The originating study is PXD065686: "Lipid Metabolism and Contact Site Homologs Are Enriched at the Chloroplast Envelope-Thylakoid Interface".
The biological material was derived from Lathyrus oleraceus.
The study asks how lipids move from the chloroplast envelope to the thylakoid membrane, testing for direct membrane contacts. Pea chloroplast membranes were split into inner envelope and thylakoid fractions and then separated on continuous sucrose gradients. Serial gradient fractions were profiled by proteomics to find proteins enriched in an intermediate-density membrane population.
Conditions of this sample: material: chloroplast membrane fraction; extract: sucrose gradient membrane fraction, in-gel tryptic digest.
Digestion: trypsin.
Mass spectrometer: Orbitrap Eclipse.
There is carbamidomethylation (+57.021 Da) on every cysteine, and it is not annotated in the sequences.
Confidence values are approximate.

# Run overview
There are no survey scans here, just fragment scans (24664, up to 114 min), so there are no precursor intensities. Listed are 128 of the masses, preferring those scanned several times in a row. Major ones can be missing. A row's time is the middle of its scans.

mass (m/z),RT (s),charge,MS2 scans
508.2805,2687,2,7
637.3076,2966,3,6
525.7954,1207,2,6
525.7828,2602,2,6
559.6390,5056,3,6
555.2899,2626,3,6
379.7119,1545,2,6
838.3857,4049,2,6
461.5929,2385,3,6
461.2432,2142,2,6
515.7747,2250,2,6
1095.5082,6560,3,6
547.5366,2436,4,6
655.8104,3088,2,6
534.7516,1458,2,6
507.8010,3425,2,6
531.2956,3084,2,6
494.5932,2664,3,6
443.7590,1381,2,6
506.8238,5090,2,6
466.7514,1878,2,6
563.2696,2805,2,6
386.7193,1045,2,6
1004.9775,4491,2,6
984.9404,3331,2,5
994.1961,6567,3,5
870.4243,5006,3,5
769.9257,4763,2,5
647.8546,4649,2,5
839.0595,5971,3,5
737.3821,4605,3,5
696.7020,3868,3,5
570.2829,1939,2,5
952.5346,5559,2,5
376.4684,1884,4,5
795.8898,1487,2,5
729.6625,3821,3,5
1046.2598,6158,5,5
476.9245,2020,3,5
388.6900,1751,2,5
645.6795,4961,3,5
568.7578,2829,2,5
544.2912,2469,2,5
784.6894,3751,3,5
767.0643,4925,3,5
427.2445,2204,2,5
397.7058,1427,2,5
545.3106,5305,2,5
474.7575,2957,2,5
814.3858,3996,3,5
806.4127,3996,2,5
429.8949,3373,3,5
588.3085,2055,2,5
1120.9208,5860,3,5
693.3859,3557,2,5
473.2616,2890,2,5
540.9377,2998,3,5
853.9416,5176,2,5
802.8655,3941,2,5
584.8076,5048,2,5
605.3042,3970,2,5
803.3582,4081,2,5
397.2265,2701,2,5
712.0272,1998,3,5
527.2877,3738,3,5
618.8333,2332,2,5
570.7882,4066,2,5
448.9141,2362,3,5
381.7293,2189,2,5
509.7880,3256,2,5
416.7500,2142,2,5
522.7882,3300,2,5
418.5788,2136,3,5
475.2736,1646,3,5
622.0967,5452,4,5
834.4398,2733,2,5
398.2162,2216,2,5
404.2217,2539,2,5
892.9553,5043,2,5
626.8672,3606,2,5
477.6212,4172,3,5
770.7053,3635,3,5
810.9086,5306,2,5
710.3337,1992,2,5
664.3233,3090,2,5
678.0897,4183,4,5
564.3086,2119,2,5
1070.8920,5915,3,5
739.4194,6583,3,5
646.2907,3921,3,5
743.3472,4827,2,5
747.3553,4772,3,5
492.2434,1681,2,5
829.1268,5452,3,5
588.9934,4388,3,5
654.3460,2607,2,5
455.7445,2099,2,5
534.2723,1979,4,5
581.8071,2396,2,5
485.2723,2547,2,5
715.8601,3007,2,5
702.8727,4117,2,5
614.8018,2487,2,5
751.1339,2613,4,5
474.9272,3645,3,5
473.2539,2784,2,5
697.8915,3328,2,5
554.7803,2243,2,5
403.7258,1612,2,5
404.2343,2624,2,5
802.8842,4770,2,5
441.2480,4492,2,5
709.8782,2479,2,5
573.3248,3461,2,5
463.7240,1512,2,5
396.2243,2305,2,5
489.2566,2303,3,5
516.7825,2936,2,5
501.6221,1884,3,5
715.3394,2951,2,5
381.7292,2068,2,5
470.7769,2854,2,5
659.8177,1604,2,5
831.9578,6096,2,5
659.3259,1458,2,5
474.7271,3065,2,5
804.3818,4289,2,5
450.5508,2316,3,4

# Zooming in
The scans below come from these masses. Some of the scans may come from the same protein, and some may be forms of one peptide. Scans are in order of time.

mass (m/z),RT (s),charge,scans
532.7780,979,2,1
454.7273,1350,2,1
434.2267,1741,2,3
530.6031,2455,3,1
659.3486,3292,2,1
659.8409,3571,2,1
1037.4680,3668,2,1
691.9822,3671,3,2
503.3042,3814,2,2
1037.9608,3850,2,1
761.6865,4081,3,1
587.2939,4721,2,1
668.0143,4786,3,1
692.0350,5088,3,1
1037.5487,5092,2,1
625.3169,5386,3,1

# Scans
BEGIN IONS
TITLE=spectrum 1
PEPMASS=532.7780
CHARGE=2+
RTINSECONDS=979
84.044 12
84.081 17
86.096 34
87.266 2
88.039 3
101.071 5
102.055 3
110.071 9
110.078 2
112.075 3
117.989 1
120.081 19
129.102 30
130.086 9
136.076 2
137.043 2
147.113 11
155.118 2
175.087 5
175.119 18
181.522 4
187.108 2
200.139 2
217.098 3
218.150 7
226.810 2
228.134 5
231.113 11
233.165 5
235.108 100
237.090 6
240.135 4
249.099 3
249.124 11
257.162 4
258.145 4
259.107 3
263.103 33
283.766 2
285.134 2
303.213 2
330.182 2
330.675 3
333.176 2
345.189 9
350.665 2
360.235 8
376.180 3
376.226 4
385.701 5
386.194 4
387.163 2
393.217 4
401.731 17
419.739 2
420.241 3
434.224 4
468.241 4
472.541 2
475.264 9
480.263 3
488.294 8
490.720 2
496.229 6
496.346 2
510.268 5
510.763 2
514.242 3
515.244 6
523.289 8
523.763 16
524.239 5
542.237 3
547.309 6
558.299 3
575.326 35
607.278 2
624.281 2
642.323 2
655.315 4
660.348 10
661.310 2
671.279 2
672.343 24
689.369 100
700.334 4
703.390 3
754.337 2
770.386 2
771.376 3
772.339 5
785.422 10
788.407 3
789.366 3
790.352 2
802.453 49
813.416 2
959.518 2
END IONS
Peptide call: DFINSQGKR
Chance of being right: 0.99
Lower-ranked matches: nothing close
Peak labels: Imm-Q-NH3 84.044, Imm-K-NH3 84.081, Imm-L/I 86.096, a1 88.039, Imm-Q 101.071, Imm-F 120.081, y1 175.119, internal IN-CO 200.139, internal IN 228.134, a2 235.108, b2 263.103, y2 303.213, y6++ 345.189, y3 360.235, internal NSQG 387.163, y7-NH3++ 393.217, y7++ 401.731, y8++ 475.264, y4 488.294, y5-NH3 558.299, y5 575.326, y6-NH3 672.343, y6 689.369, y7-NH3 785.422, y7 802.453

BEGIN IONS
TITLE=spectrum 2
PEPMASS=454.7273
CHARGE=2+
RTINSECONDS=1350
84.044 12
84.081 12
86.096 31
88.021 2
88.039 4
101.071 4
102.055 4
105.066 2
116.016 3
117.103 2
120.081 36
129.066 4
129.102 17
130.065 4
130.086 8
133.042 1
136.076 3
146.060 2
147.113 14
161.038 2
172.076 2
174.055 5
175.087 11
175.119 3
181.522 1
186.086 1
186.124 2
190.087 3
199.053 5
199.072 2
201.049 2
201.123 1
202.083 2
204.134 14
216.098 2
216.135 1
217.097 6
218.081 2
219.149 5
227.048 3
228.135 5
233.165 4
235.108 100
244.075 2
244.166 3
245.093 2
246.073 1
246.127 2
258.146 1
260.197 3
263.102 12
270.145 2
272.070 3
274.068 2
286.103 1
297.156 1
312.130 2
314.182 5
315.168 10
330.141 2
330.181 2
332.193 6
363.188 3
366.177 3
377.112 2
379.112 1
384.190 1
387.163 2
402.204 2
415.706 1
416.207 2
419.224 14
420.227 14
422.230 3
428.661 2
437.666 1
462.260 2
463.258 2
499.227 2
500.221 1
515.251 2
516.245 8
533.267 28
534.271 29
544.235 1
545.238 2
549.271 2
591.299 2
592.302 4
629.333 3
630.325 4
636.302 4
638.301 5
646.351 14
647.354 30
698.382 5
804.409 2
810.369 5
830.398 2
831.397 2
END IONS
Compared with scan 1, the neutral mass is about 156.10 Da lighter. The peaks in common include that scan's b2. Moved by the same mass: that scan's y2 to 147.113 (y1 here), y3 to 204.134 (y2 here), y4 to 332.193 (y3 here), y5 to 419.224 (y4 here), y6 to 533.267 (y5 here).
Peptide call: DFINSQGK
Chance of being right: 0.99
Lower-ranked matches: nothing close
Peak labels: Imm-Q-NH3 84.044, Imm-K-NH3 84.081, Imm-L/I 86.096, a1 88.039, Imm-Q 101.071, Imm-F 120.081, y1-H2O 129.102, y1-NH3 130.086, y1 147.113, internal QG 186.086, y2-H2O 186.124, internal NS 202.083, y2 204.134, internal SQ 216.098, internal IN 228.135, a2 235.108, b2-H2O 245.093, b2 263.102, internal NSQ-H2O 312.130, y3-H2O 314.182, y3-NH3 315.168, internal NSQ 330.141, y3 332.193, internal NSQG 387.163, y4 419.224, y5-H2O 515.251, y5-NH3 516.245, y5 533.267, y6 646.351

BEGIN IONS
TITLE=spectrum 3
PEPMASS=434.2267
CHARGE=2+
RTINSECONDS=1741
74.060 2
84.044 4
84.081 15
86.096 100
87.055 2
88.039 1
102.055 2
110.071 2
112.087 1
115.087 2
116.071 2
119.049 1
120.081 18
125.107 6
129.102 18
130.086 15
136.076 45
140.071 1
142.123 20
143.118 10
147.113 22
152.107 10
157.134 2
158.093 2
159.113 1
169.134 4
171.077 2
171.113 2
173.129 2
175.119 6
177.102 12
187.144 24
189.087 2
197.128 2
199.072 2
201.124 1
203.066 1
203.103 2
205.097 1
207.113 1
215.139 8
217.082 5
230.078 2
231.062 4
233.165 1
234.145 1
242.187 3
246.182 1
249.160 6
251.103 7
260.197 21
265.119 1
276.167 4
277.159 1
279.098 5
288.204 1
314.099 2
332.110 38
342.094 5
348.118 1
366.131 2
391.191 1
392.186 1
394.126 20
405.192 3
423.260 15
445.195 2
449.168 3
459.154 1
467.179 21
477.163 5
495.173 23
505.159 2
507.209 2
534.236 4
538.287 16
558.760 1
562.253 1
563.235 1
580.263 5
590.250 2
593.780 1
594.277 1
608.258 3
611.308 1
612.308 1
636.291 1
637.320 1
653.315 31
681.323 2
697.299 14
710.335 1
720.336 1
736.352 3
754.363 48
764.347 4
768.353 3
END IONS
Peptide call: LTDDYIK
Chance of being right: 0.99
Lower-ranked matches: nothing close
Peak labels: Imm-T 74.060, Imm-K-NH3 84.081, Imm-L/I 86.096, Imm-D 88.039, y1-H2O 129.102, y1-NH3 130.086, Imm-Y 136.076, y1 147.113, a2 187.144, internal TD-CO 189.087, b2-H2O 197.128, internal TD-H2O 199.072, internal DD-CO 203.066, b2 215.139, internal TD 217.082, internal DD 231.062, y2-H2O 242.187, internal DY-CO 251.103, y2 260.197, internal DY 279.098, internal TDD-H2O 314.099, internal TDD 332.110, internal DDY 394.126, y3 423.260, b4 445.195, internal TDDY 495.173, internal DDYI 507.209, y4 538.287, a5 580.263, b5-H2O 590.250, b5 608.258, y5-NH3 636.291, y5 653.315, y6-H2O 736.352, y6 754.363

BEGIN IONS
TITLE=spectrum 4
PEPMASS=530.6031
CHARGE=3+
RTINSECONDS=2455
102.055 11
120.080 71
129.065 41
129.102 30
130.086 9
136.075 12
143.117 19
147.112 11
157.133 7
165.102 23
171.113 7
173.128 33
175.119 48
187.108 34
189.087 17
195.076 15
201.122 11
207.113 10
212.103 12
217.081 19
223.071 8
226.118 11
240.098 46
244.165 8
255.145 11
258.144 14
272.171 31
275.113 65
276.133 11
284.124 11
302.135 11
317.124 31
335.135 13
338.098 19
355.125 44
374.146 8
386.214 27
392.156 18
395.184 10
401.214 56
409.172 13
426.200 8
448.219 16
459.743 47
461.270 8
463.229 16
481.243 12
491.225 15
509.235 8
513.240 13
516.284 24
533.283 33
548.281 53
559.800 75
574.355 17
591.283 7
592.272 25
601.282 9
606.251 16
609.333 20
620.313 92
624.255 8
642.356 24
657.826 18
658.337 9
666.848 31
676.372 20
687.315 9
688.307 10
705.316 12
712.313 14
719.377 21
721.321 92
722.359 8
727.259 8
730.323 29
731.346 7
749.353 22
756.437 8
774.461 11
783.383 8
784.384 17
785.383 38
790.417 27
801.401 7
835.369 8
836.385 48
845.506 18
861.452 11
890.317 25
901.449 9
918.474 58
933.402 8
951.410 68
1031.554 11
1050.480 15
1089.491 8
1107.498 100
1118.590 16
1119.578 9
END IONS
Peptide call: EQDVSLGANKFPER
Chance of being right: 0.99
Lower-ranked matches: nothing close
Peak labels: a1 102.055, Imm-F 120.080, y1 175.119, b2-H2O 240.098, internal SLG 258.144, internal DVS-H2O 284.124, internal DVS 302.135, b3-H2O 355.125, y3 401.214, y8++ 459.743, y9++ 516.284, y4 548.281, y10++ 559.800, y11++ 609.333, y12-NH3++ 658.337, y12++ 666.848, y5 676.372, b7-NH3 712.313, y13-NH3++ 722.359, y6 790.417, y7 861.452, y8-NH3 901.449, y8 918.474, y9 1031.554, y10 1118.590

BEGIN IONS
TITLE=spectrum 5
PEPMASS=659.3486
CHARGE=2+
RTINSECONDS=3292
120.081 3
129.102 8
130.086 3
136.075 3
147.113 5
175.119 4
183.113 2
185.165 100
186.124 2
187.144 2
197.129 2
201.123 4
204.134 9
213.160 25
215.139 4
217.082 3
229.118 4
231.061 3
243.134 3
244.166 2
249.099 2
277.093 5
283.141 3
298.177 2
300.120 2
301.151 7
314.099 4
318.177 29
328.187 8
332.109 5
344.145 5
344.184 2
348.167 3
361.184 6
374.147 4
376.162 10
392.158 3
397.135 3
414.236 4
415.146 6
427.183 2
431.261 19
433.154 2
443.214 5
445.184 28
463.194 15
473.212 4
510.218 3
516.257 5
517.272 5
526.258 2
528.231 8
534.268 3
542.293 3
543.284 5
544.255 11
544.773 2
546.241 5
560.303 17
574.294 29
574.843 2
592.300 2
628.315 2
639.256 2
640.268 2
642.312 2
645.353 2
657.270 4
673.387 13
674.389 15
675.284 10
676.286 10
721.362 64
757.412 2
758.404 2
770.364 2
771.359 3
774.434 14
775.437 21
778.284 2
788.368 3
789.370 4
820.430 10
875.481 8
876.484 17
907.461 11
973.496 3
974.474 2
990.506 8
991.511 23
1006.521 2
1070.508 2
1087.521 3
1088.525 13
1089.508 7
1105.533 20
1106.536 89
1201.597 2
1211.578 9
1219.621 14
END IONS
Peptide call: VLDDTTLEINGK
Chance of being right: 0.99
Lower-ranked matches: nothing close
Peak labels: y1-H2O 129.102, y1-NH3 130.086, y1 147.113, a2 185.165, y2-H2O 186.124, y2 204.134, b2 213.160, y3-NH3 301.151, internal DDT-H2O 314.099, y3 318.177, b3 328.187, internal DDT 332.109, internal LDD 344.145, internal TLE 344.184, y4-NH3 414.236, y4 431.261, internal DDTT 433.154, b4 443.214, y5-H2O 542.293, b5 544.255, y5 560.303, y6 673.387, y7-NH3 757.412, y7 774.434, y8 875.481, y9 990.506, y10-H2O 1087.521, y10 1105.533, y11-NH3 1201.597

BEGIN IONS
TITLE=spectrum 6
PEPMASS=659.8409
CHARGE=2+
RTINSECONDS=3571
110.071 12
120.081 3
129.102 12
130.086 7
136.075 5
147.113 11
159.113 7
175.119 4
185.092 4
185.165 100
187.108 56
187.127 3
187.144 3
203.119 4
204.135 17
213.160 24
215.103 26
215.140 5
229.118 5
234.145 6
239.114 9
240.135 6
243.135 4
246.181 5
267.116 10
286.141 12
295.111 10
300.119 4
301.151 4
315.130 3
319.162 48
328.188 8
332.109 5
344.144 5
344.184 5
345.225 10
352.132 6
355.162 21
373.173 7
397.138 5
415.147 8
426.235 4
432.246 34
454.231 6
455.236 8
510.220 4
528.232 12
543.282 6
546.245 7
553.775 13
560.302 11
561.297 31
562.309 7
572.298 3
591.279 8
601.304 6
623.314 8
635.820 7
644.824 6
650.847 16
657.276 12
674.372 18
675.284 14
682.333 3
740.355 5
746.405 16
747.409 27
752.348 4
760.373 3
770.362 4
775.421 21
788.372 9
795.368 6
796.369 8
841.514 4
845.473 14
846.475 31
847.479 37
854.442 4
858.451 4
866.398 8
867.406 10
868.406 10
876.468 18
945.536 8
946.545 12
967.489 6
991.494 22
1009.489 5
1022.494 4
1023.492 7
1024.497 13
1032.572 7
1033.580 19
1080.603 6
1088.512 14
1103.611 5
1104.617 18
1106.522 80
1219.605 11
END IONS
Relative to scan 5, this peptide measures about 0.98 Da heavier. Shared peaks include that scan's b2, b3, y1 and y2. Moved by the same mass: that scan's y3 to 319.162, y4 to 432.246, y6 to 674.372, y7 to 775.421, y8 to 876.468.
Peptide call: VLDDTTLEIN[Deamidated]GK
Chance of being right: 0.99
Lower-ranked matches: nothing close
Peak labels: y1-H2O 129.102, y1-NH3 130.086, y1 147.113, a2 185.165, y2-NH3 187.108, internal TL-CO 187.144, y2 204.135, b2 213.160, internal TL 215.140, internal LD 229.118, internal LE 243.135, internal IN[Deamidated]G 286.141, y3-H2O 301.151, y3 319.162, b3 328.188, internal DDT 332.109, internal LDD 344.144, internal TLE 344.184, y4 432.246, y5-H2O 543.282, y11-H2O++ 601.304, y6 674.372, y7 775.421, y8-H2O 858.451, y8 876.468, y9 991.494, y10-H2O 1088.512, y10 1106.522, y11 1219.605

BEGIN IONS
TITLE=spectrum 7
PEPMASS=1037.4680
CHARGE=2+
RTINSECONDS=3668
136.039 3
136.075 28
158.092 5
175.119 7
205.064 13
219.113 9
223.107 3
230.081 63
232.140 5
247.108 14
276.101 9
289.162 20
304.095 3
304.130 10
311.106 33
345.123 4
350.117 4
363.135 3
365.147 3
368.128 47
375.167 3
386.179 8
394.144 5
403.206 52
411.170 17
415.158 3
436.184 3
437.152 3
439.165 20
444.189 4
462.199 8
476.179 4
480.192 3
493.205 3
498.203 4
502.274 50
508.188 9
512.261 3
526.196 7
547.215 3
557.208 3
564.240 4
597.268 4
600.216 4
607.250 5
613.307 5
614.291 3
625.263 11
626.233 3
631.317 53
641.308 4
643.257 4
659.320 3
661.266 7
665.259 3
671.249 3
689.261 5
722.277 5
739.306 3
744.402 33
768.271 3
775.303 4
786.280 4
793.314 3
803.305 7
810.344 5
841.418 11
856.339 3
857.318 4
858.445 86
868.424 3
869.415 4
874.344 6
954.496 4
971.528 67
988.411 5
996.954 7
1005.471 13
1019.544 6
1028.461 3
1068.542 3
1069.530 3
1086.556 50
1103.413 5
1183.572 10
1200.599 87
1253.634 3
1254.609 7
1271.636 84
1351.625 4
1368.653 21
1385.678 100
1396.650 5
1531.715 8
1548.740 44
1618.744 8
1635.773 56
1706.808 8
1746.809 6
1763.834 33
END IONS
Peptide call: YM[Oxidation]GASYNANDINLEVNGGR
Chance of being right: 0.99
Lower-ranked matches: nothing close
Peak labels: Imm-Y 136.075, y1-NH3 158.092, y1 175.119, internal M[Oxidation]G 205.064, y2 232.140, b2-CH4SO 247.108, internal M[Oxidation]GA 276.101, y3 289.162, b3-CH4SO 304.130, b2 311.106, b3-H2O 350.117, internal M[Oxidation]GAS 363.135, internal SYN 365.147, b3 368.128, b4-CH4SO 375.167, y4-NH3 386.179, y4 403.206, a4 411.170, internal NAND 415.158, internal ASYN 436.184, b4 439.165, b5-CH4SO 462.199, a5 498.203, y5 502.274, b5-H2O 508.188, b5 526.196, y6-H2O 613.307, y6-NH3 614.291, b6-CH4SO 625.263, y6 631.317, a6 661.266, b6-H2O 671.249, b6 689.261, b7-CH4SO 739.306, y7 744.402, b7-NH3 786.280, b7 803.305, b8-CH4SO 810.344, y8-NH3 841.418, b8-NH3 857.318, y8 858.445, b8 874.344, y9-NH3 954.496, y9 971.528, p-CH4SO++ 1005.471, p-H2O++ 1028.461, y10-H2O 1068.542, y10-NH3 1069.530, y10 1086.556, b10 1103.413, y11-NH3 1183.572, y11 1200.599, y12-H2O 1253.634, y12-NH3 1254.609, y12 1271.636, y13-NH3 1368.653, y13 1385.678, y14-NH3 1531.715, y14 1548.740, y15-NH3 1618.744, y15 1635.773, y16 1706.808, y17-NH3 1746.809, y17 1763.834

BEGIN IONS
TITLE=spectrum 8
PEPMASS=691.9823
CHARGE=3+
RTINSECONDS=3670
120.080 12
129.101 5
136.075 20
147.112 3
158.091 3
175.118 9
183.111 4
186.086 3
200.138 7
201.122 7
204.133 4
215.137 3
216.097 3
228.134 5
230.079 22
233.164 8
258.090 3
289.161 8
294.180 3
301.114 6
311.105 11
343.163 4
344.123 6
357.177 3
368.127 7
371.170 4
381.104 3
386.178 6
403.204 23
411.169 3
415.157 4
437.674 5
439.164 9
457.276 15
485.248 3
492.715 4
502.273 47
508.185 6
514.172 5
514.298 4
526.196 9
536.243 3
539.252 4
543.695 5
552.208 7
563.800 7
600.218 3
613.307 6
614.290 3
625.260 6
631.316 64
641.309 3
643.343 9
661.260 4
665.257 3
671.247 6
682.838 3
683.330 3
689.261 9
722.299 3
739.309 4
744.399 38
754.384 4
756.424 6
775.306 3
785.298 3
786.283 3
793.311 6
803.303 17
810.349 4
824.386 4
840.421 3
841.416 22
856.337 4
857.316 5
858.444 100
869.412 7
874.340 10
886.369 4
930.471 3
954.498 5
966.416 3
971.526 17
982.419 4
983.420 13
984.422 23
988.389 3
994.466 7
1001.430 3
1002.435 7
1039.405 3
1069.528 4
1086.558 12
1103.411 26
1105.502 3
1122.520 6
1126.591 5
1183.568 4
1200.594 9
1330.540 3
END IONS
Same neutral mass as scan 7, at another charge and at about the same time. Shared peaks include scan 7's y4, y5, y6, y7, y8, y9, y10 and y11.
Peptide call: YM[Oxidation]GASYNANDINLEVNGGR
Chance of being right: 0.99
Lower-ranked matches: nothing close
Peak labels: Imm-Y 136.075, y1-NH3 158.091, y1 175.118, internal NA 186.086, internal IN-CO 200.138, internal GAS 216.097, internal IN 228.134, internal ND 230.079, y3 289.161, internal AND 301.114, b2 311.105, internal NDI 343.163, internal NLE 357.177, b3 368.127, y4-NH3 386.178, y4 403.204, a4 411.169, internal NAND 415.157, b4 439.164, y5-NH3 485.248, y5 502.273, b5-H2O 508.185, b5 526.196, y6-H2O 613.307, y6-NH3 614.290, b6-CH4SO 625.260, y6 631.316, a6 661.260, b6-H2O 671.247, b6 689.261, b7-CH4SO 739.309, y7 744.399, a7 775.306, b7-H2O 785.298, b7-NH3 786.283, b7 803.303, y8-NH3 841.416, b8-H2O 856.337, b8-NH3 857.316, y8 858.444, b8 874.340, y9-NH3 954.498, y9 971.526, b9 988.389, b10-CH4SO 1039.405, y10-NH3 1069.528, y10 1086.558, b10 1103.411, y11-NH3 1183.568, y11 1200.594, b12 1330.540

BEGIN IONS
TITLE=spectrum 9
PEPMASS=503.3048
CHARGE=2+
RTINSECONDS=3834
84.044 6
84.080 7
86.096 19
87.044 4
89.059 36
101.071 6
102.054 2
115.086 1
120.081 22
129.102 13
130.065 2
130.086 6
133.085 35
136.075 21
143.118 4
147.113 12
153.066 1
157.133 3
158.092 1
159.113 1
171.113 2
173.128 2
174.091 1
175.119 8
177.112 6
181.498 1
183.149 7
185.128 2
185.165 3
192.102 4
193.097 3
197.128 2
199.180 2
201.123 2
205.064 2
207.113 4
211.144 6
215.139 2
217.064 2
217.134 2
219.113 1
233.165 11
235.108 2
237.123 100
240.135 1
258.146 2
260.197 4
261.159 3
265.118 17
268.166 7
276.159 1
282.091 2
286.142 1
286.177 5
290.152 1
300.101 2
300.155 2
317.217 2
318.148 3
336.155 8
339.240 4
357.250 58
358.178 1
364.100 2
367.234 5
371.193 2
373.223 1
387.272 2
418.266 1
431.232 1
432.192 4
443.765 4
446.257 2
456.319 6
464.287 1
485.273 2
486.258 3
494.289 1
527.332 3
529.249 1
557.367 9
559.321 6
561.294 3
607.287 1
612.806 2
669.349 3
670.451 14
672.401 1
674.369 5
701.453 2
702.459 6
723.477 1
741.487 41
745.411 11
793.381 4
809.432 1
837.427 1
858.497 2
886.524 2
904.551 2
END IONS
Peptide call: TYALTVPLK
Chance of being right: 0.99
Lower-ranked matches: nothing close
Peak labels: Imm-K-NH3 84.080, Imm-L/I 86.096, y1-H2O 129.102, y1-NH3 130.086, Imm-Y 136.075, y1 147.113, internal AL-CO 157.133, internal TV-CO 173.128, internal PL-CO 183.149, internal AL 185.128, internal VP 197.128, internal TV 201.123, internal YA-CO 207.113, internal PL 211.144, internal LT 215.139, internal YA 235.108, a2 237.123, y2 260.197, b2 265.118, internal ALT-H2O 268.166, internal ALT 286.177, b3-H2O 318.148, b3 336.155, y3-H2O 339.240, y3 357.250, b4-H2O 431.232, y4 456.319, y5 557.367, y6 670.451, y7-H2O 723.477, y7 741.487, y8 904.551

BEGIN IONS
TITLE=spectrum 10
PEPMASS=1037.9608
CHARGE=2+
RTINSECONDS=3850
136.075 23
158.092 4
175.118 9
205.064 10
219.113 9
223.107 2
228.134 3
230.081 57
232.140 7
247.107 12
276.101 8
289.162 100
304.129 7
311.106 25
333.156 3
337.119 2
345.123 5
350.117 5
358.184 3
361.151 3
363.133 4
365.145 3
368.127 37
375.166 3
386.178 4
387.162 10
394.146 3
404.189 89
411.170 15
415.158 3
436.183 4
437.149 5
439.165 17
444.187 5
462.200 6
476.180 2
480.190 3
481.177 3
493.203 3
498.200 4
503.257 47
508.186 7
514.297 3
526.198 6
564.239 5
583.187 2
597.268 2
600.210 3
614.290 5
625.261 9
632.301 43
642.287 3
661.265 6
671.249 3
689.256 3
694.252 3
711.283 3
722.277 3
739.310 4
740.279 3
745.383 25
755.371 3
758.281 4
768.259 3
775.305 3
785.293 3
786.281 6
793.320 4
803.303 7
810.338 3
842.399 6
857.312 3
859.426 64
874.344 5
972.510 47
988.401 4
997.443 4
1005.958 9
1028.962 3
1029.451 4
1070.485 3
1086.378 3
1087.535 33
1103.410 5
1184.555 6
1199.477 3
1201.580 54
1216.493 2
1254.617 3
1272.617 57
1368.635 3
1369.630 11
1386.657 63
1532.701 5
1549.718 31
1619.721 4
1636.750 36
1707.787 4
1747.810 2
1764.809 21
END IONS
Compared with scan 8, the neutral mass is about 0.98 Da heavier. Recurring here: that scan's b4, b5, b6, b7, b8, b10, y1 and y3. Moved by the same mass: that scan's y4 to 404.189, y5 to 503.257, y6 to 632.301, y7 to 745.383, y8 to 859.426.
Peptide call: YM[Oxidation]GASYNANDINLEVN[Deamidated]GGR
Chance of being right: 0.99
Lower-ranked matches: nothing close
Peak labels: Imm-Y 136.075, y1-NH3 158.092, y1 175.118, internal M[Oxidation]G 205.064, internal IN 228.134, y2 232.140, b2-CH4SO 247.107, internal M[Oxidation]GA 276.101, y3 289.162, b3-CH4SO 304.129, b2 311.106, b3-H2O 350.117, internal M[Oxidation]GAS 363.133, internal SYN 365.145, b3 368.127, b4-CH4SO 375.166, y4-H2O 386.178, y4-NH3 387.162, y4 404.189, a4 411.170, internal NAND 415.158, internal ASYN 436.183, b4 439.165, b5-CH4SO 462.200, a5 498.200, y5 503.257, b5-H2O 508.186, b5 526.198, y6-H2O 614.290, b6-CH4SO 625.261, y6 632.301, a6 661.265, b6-H2O 671.249, b6 689.256, b7-CH4SO 739.310, y7 745.383, a7 775.305, b7-H2O 785.293, b7-NH3 786.281, b7 803.303, b8-CH4SO 810.338, y8-NH3 842.399, b8-NH3 857.312, y8 859.426, b8 874.344, y9 972.510, p-CH4SO++ 1005.958, p-H2O++ 1028.962, p-NH3++ 1029.451, b10-NH3 1086.378, y10 1087.535, b10 1103.410, y11-NH3 1184.555, b11-NH3 1199.477, y11 1201.580, b11 1216.493, y12-H2O 1254.617, y12 1272.617, y13-NH3 1369.630, y13 1386.657, y14-NH3 1532.701, y14 1549.718, y15-NH3 1619.721, y15 1636.750, y16 1707.787, y17 1764.809

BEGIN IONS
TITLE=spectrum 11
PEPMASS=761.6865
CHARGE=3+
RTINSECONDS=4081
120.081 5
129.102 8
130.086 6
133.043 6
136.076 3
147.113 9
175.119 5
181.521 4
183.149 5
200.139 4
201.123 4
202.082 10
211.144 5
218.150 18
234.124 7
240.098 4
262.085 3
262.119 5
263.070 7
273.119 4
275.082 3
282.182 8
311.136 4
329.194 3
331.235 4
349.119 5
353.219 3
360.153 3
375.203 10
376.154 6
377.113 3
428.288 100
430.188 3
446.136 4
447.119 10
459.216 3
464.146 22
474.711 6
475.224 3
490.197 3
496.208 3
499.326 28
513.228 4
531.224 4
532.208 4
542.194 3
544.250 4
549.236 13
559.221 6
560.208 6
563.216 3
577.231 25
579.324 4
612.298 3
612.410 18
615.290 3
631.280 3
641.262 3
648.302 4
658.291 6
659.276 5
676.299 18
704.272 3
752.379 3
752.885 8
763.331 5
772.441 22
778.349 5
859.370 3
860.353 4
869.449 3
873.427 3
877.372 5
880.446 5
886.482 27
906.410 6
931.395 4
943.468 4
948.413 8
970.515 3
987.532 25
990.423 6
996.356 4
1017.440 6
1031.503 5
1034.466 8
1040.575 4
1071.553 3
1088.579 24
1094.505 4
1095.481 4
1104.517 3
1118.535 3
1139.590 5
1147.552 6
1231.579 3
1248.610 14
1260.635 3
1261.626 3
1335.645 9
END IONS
Peptide call: SNM[Oxidation]DIVSNASCTTNCLAPLAK
Chance of being right: 0.99
Lower-ranked matches: nothing close
Peak labels: y1-H2O 129.102, y1-NH3 130.086, Imm-C(cam) 133.043, y1 147.113, internal PL-CO 183.149, y2-H2O 200.139, y2-NH3 201.123, b2 202.082, internal PL 211.144, y2 218.150, internal NM[Oxidation] 262.085, internal M[Oxidation]D 263.070, internal SNA 273.119, internal NC 275.082, internal LAP 282.182, y3 331.235, b3 349.119, internal APLA 353.219, internal SNAS 360.153, internal M[Oxidation]DI 376.154, internal NM[Oxidation]D 377.113, y4 428.288, b4-H2O 446.136, b4-NH3 447.119, b4 464.146, internal M[Oxidation]DIV 475.224, internal NM[Oxidation]DI 490.197, y5 499.326, b5-CH4SO 513.228, a5 549.236, b5-H2O 559.221, b5-NH3 560.208, b5 577.231, b6-CH4SO 612.298, y6 612.410, a6 648.302, b6-H2O 658.291, b6-NH3 659.276, b6 676.299, b7 763.331, y7 772.441, b8-H2O 859.370, b8-NH3 860.353, y8-NH3 869.449, b8 877.372, y8 886.482, b9 948.413, y9 987.532, b10-H2O 1017.440, y10-NH3 1071.553, y10 1088.579, y11-NH3 1231.579, y11 1248.610, y12 1335.645

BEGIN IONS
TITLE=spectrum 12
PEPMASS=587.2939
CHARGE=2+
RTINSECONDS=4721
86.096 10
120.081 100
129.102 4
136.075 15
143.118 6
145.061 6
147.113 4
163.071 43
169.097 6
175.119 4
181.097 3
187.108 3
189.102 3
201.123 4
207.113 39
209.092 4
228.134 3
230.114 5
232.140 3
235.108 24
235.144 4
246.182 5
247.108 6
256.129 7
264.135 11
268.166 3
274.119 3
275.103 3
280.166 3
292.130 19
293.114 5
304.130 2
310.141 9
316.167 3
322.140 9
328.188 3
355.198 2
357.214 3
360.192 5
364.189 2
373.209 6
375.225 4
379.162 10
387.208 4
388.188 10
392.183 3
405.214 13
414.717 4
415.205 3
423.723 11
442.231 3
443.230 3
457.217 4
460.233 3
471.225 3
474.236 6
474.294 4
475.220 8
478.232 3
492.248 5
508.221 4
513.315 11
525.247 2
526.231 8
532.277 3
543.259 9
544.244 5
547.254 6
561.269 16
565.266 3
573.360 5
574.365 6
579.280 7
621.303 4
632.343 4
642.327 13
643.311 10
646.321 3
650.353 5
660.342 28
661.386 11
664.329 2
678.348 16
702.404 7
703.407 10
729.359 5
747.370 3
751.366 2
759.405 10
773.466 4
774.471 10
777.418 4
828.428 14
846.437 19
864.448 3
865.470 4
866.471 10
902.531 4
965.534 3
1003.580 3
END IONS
Peptide call: QYISSVVSFSG
Chance of being right: 0.99
Lower-ranked matches: nothing close
Peak labels: Imm-L/I 86.096, Imm-F 120.081, Imm-Y 136.075, y2-H2O 145.061, y2 163.071, internal SV-H2O 169.097, internal SV 187.108, internal IS 201.123, internal SF-CO 207.113, internal SF 235.108, a2 264.135, b2-H2O 274.119, b2-NH3 275.103, b2 292.130, internal SFS-H2O 304.130, y3 310.141, internal SFS 322.140, internal YIS 364.189, internal SSVV 373.209, y4-H2O 379.162, b3-H2O 387.208, b3-NH3 388.188, b3 405.214, b4-H2O 474.236, b4-NH3 475.220, y5-H2O 478.232, b4 492.248, b5-H2O 561.269, b5 579.280, a6 650.353, b6-H2O 660.342, y7-H2O 664.329, b6 678.348, y8-H2O 751.366, b7-H2O 759.405, b7 777.418, b8-H2O 846.437, b8 864.448

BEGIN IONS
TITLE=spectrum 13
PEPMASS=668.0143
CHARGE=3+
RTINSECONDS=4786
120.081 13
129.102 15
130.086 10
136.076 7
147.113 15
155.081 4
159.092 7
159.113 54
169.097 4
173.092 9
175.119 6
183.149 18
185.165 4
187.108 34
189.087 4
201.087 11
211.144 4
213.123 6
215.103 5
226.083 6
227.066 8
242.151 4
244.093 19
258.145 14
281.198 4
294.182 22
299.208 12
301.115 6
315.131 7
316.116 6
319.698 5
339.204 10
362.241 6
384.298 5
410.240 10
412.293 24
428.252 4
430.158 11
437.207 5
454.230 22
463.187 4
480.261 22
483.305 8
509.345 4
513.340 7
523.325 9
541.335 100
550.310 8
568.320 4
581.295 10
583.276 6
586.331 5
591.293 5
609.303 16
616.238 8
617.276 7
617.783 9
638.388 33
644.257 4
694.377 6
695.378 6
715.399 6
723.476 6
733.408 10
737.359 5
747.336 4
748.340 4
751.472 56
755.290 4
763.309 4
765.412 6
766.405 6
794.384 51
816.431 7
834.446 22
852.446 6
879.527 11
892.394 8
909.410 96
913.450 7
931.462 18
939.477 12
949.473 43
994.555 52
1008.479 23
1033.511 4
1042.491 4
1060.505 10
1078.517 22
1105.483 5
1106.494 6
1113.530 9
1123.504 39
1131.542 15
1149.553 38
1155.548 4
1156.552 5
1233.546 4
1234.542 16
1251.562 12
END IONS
Peptide call: KAVIEPIQDVDGQEWFK
Chance of being right: 0.99
Lower-ranked matches: nothing close
Peak labels: Imm-F 120.081, y1-H2O 129.102, y1-NH3 130.086, y1 147.113, Imm-W 159.092, internal PI-CO 183.149, internal DV-CO 187.108, internal PI 211.144, internal DV 215.103, internal IQ 242.151, internal QD 244.093, b3-H2O 281.198, y2 294.182, b3 299.208, internal DGQ 301.115, internal GQE 315.131, b6++ 319.698, internal PIQ 339.204, a4 384.298, b4 412.293, internal DGQE 430.158, internal PIQD 454.230, y3 480.261, a5 513.340, b5-H2O 523.325, b5 541.335, y4-H2O 591.293, y4 609.303, y10-H2O++ 617.276, y10-H2O++ iso1 617.783, b6 638.388, a7 723.476, y5 737.359, b7 751.472, y6 794.384, b8 879.527, y7 909.410, b9 994.555, y8 1008.479, y9 1123.504, y10-H2O 1233.546, y10-NH3 1234.542, y10 1251.562

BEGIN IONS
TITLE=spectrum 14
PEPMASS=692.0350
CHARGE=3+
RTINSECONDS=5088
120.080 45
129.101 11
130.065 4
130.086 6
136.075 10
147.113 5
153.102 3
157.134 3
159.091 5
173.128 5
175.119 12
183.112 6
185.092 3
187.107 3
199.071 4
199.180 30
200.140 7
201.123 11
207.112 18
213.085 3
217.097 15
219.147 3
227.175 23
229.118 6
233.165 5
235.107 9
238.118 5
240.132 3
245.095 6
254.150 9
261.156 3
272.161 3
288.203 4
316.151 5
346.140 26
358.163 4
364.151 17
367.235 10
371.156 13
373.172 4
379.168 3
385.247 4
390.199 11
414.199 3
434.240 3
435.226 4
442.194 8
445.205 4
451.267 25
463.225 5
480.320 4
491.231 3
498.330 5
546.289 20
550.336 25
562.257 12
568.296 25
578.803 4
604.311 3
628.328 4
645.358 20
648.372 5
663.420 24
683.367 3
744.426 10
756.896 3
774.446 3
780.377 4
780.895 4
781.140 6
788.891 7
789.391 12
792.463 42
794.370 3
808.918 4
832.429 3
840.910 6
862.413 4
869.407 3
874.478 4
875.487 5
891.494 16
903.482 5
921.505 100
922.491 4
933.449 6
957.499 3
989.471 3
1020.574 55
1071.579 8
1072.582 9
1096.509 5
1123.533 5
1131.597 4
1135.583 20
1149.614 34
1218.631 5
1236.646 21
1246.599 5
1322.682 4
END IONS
Peptide call: IIISAPSADAPM[Oxidation]FVVGVNEK
Chance of being right: 0.90
Lower-ranked matches: nothing close
Peak labels: Imm-F 120.080, y1-H2O 129.101, y1-NH3 130.086, y1 147.113, a2 199.180, b2 227.175, internal ISA-H2O 254.150, internal ISA 272.161, internal PSAD 371.156, y3-NH3 373.172, internal IISA 385.247, y3 390.199, internal PSADA 442.194, b5-H2O 480.320, internal PM[Oxidation]FV 491.231, b5 498.330, y5 546.289, y10++ 568.296, y6-NH3 628.328, y6 645.358, y7 744.426, y15-NH3++ 780.377, y15++ 788.891, y15++ iso1 789.391, y8 891.494, b10-H2O 921.505, y10-CH4SO 1071.579, y10-CH4SO iso1 1072.582, y10 1135.583
Likely interfering peptide: FSEVEELVYLR/2 at m/z 692.36, with y1 175.119, b2 235.107, y2 288.203, b3 364.151, y3 451.267, y4 550.336, y5 663.420, y6 792.463, y8 1020.574, y9 1149.614, y10 1236.646

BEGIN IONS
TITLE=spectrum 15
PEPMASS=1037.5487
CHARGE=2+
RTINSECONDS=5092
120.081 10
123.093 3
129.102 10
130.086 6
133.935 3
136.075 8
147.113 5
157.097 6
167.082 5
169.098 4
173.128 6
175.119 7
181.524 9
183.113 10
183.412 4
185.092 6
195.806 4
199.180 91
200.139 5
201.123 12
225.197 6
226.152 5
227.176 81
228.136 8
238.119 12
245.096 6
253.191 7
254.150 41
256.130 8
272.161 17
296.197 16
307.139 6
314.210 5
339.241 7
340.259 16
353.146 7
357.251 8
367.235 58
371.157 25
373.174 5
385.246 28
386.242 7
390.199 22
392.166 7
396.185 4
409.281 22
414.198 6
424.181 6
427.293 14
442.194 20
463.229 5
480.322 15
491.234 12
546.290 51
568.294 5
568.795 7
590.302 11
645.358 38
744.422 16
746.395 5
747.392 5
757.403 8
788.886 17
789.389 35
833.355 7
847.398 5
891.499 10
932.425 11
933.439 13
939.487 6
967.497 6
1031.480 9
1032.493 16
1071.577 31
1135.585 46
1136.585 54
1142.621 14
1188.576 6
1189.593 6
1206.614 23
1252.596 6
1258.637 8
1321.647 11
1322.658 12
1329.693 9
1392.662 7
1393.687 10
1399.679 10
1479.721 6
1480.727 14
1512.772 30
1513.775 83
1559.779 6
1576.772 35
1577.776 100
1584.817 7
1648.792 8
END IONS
Same neutral mass as scan 14, at another charge and at about the same time. The peaks in common include scan 14's y3, y5, y6, y7, y8, y10, y10++ and y15++.
Peptide call: IIISAPSADAPM[Oxidation]FVVGVNEK
Chance of being right: 0.99
Lower-ranked matches: nothing close
Peak labels: Imm-F 120.081, y1-H2O 129.102, y1-NH3 130.086, y1 147.113, a2 199.180, b2 227.176, internal SAP-H2O 238.119, internal ISA-H2O 254.150, internal SAP 256.130, internal ISA 272.161, internal IIS-H2O 296.197, internal IIS 314.210, b3 340.259, internal PSAD 371.157, y3-NH3 373.174, internal IISA 385.246, y3 390.199, internal PM[Oxidation]F 392.166, b4-H2O 409.281, b4 427.293, internal PSADA 442.194, b5-H2O 480.322, internal PM[Oxidation]FV 491.234, y5 546.290, y10++ 568.294, internal PM[Oxidation]FVV 590.302, y6 645.358, y7 744.422, y15++ 788.886, y8 891.499, y10-CH4SO 1071.577, y10 1135.585, y10 iso1 1136.585, y11-CH4SO 1142.621, y11-NH3 1189.593, y11 1206.614, y12 1321.647, y12 iso1 1322.658, y14 1479.721, y15-CH4SO 1512.772, y15 1576.772

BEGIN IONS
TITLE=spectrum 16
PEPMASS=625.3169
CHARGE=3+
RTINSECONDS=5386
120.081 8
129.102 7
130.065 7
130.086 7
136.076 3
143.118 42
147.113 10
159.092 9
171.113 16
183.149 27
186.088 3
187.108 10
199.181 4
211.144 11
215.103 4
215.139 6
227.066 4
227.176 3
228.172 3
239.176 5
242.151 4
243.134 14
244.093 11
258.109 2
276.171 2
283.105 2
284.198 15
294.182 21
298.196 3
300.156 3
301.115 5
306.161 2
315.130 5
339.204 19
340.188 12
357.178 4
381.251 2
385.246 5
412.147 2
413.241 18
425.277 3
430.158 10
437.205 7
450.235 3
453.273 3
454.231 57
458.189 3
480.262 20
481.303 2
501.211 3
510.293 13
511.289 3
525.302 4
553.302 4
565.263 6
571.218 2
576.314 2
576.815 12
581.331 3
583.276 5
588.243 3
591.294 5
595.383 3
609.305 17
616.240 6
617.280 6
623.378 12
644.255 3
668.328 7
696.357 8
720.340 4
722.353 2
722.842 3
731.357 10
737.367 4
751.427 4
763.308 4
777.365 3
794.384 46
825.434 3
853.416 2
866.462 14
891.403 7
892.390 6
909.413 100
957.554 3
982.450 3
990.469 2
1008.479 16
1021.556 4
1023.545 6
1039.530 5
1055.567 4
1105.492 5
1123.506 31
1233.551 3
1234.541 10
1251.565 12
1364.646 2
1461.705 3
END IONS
Compared with scan 13, this peptide measures about 128.09 Da lighter. Shared peaks include scan 13's y3, y4, y5, y6, y7, y8, y9 and y10. Shifted by that mass: scan 13's b3 to 171.113 (b2 here), b4 to 284.198 (b3 here), b5 to 413.241 (b4 here), b6 to 510.293 (b5 here), b7 to 623.378 (b6 here).
Peptide call: AVIEPIQDVDGQEWFK
Chance of being right: 0.99
Lower-ranked matches: nothing close
Peak labels: Imm-F 120.081, y1-H2O 129.102, y1-NH3 130.086, a2 143.118, y1 147.113, Imm-W 159.092, b2 171.113, internal PI-CO 183.149, internal GQ 186.088, internal DV-CO 187.108, internal PI 211.144, internal DV 215.103, internal IE-CO 215.139, internal IQ 242.151, internal IE 243.134, internal QD 244.093, internal QE 258.109, y2-H2O 276.171, b3 284.198, y2 294.182, internal DGQ 301.115, internal GQE 315.130, internal PIQ 339.204, internal IEP 340.188, internal IQD 357.178, a4 385.246, b4 413.241, internal DGQE 430.158, internal IEPI 453.273, internal PIQD 454.231, internal QDVD 458.189, y3 480.262, internal GQEW 501.211, b5 510.293, internal PIQDV 553.302, y4-H2O 591.294, a6 595.383, y4 609.305, y10-H2O++ 617.280, b6 623.378, internal PIQDVD 668.328, y5-NH3 720.340, y12-H2O++ 722.353, y12-NH3++ 722.842, y12++ 731.357, y5 737.367, y6-NH3 777.365, y6 794.384, b8 866.462, y7-H2O 891.403, y7-NH3 892.390, y7 909.413, y8-H2O 990.469, y8 1008.479, y9-H2O 1105.492, y9 1123.506, y10-H2O 1233.551, y10-NH3 1234.541, y10 1251.565, y11 1364.646, y12 1461.705

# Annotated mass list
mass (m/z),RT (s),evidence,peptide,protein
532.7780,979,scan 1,DFINSQGKR,Uncharacterized protein (A0A9D5AUG2)
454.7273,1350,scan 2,DFINSQGK,Uncharacterized protein (A0A9D5AUG2)
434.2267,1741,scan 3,LTDDYIK,"Ribosome-recycling factor, chloroplastic (A0A9D4W348)"
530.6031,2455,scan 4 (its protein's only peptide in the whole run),EQDVSLGANKFPER,TRG-31 (rests on one peptide)
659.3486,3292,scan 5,VLDDTTLEINGK,Glyceraldehyde-3-phosphate dehydrogenase (A0A9D5BDK3)
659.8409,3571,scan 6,VLDDTTLEIN[Deamidated]GK,Glyceraldehyde-3-phosphate dehydrogenase (A0A9D5BDK3)
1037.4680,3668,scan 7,YM[Oxidation]GASYNANDINLEVNGGR,Uncharacterized protein (A0A9D5AUG2)
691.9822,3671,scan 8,YM[Oxidation]GASYNANDINLEVNGGR,Uncharacterized protein (A0A9D5AUG2)
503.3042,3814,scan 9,TYALTVPLK,Uncharacterized protein (A0A9D5AUG2)
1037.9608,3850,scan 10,YM[Oxidation]GASYNANDINLEVN[Deamidated]GGR,Uncharacterized protein (A0A9D5AUG2)
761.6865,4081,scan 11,SNM[Oxidation]DIVSNASCTTNCLAPLAK,Glyceraldehyde-3-phosphate dehydrogenase (A0A9D5BDK3)
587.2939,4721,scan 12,QYISSVVSFSG,Uncharacterized protein (A0A9D5AUG2)
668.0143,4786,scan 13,KAVIEPIQDVDGQEWFK,Uncharacterized protein (A0A9D5AUG2)
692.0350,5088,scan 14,IIISAPSADAPM[Oxidation]FVVGVNEK,Glyceraldehyde-3-phosphate dehydrogenase (A0A9D5BDK3)
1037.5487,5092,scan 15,IIISAPSADAPM[Oxidation]FVVGVNEK,Glyceraldehyde-3-phosphate dehydrogenase (A0A9D5BDK3)
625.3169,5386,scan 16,AVIEPIQDVDGQEWFK,Uncharacterized protein (A0A9D5AUG2)

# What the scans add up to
- Scans 1, 2, 7, 8, 9, 10, 12, 13 and 16: 7 peptides of Uncharacterized protein (KIW84_043268, A0A9D5AUG2). These scans cover residues 154-162, 177-185, 236-252, 334-352 and 541-551 of its 551 residues.
- Scans 5, 6, 11, 14 and 15: 3 peptides of Glyceraldehyde-3-phosphate dehydrogenase (KIW84_010293, A0A9D5BDK3). These scans cover residues 142-153, 200-219 and 223-243 of its 419 residues.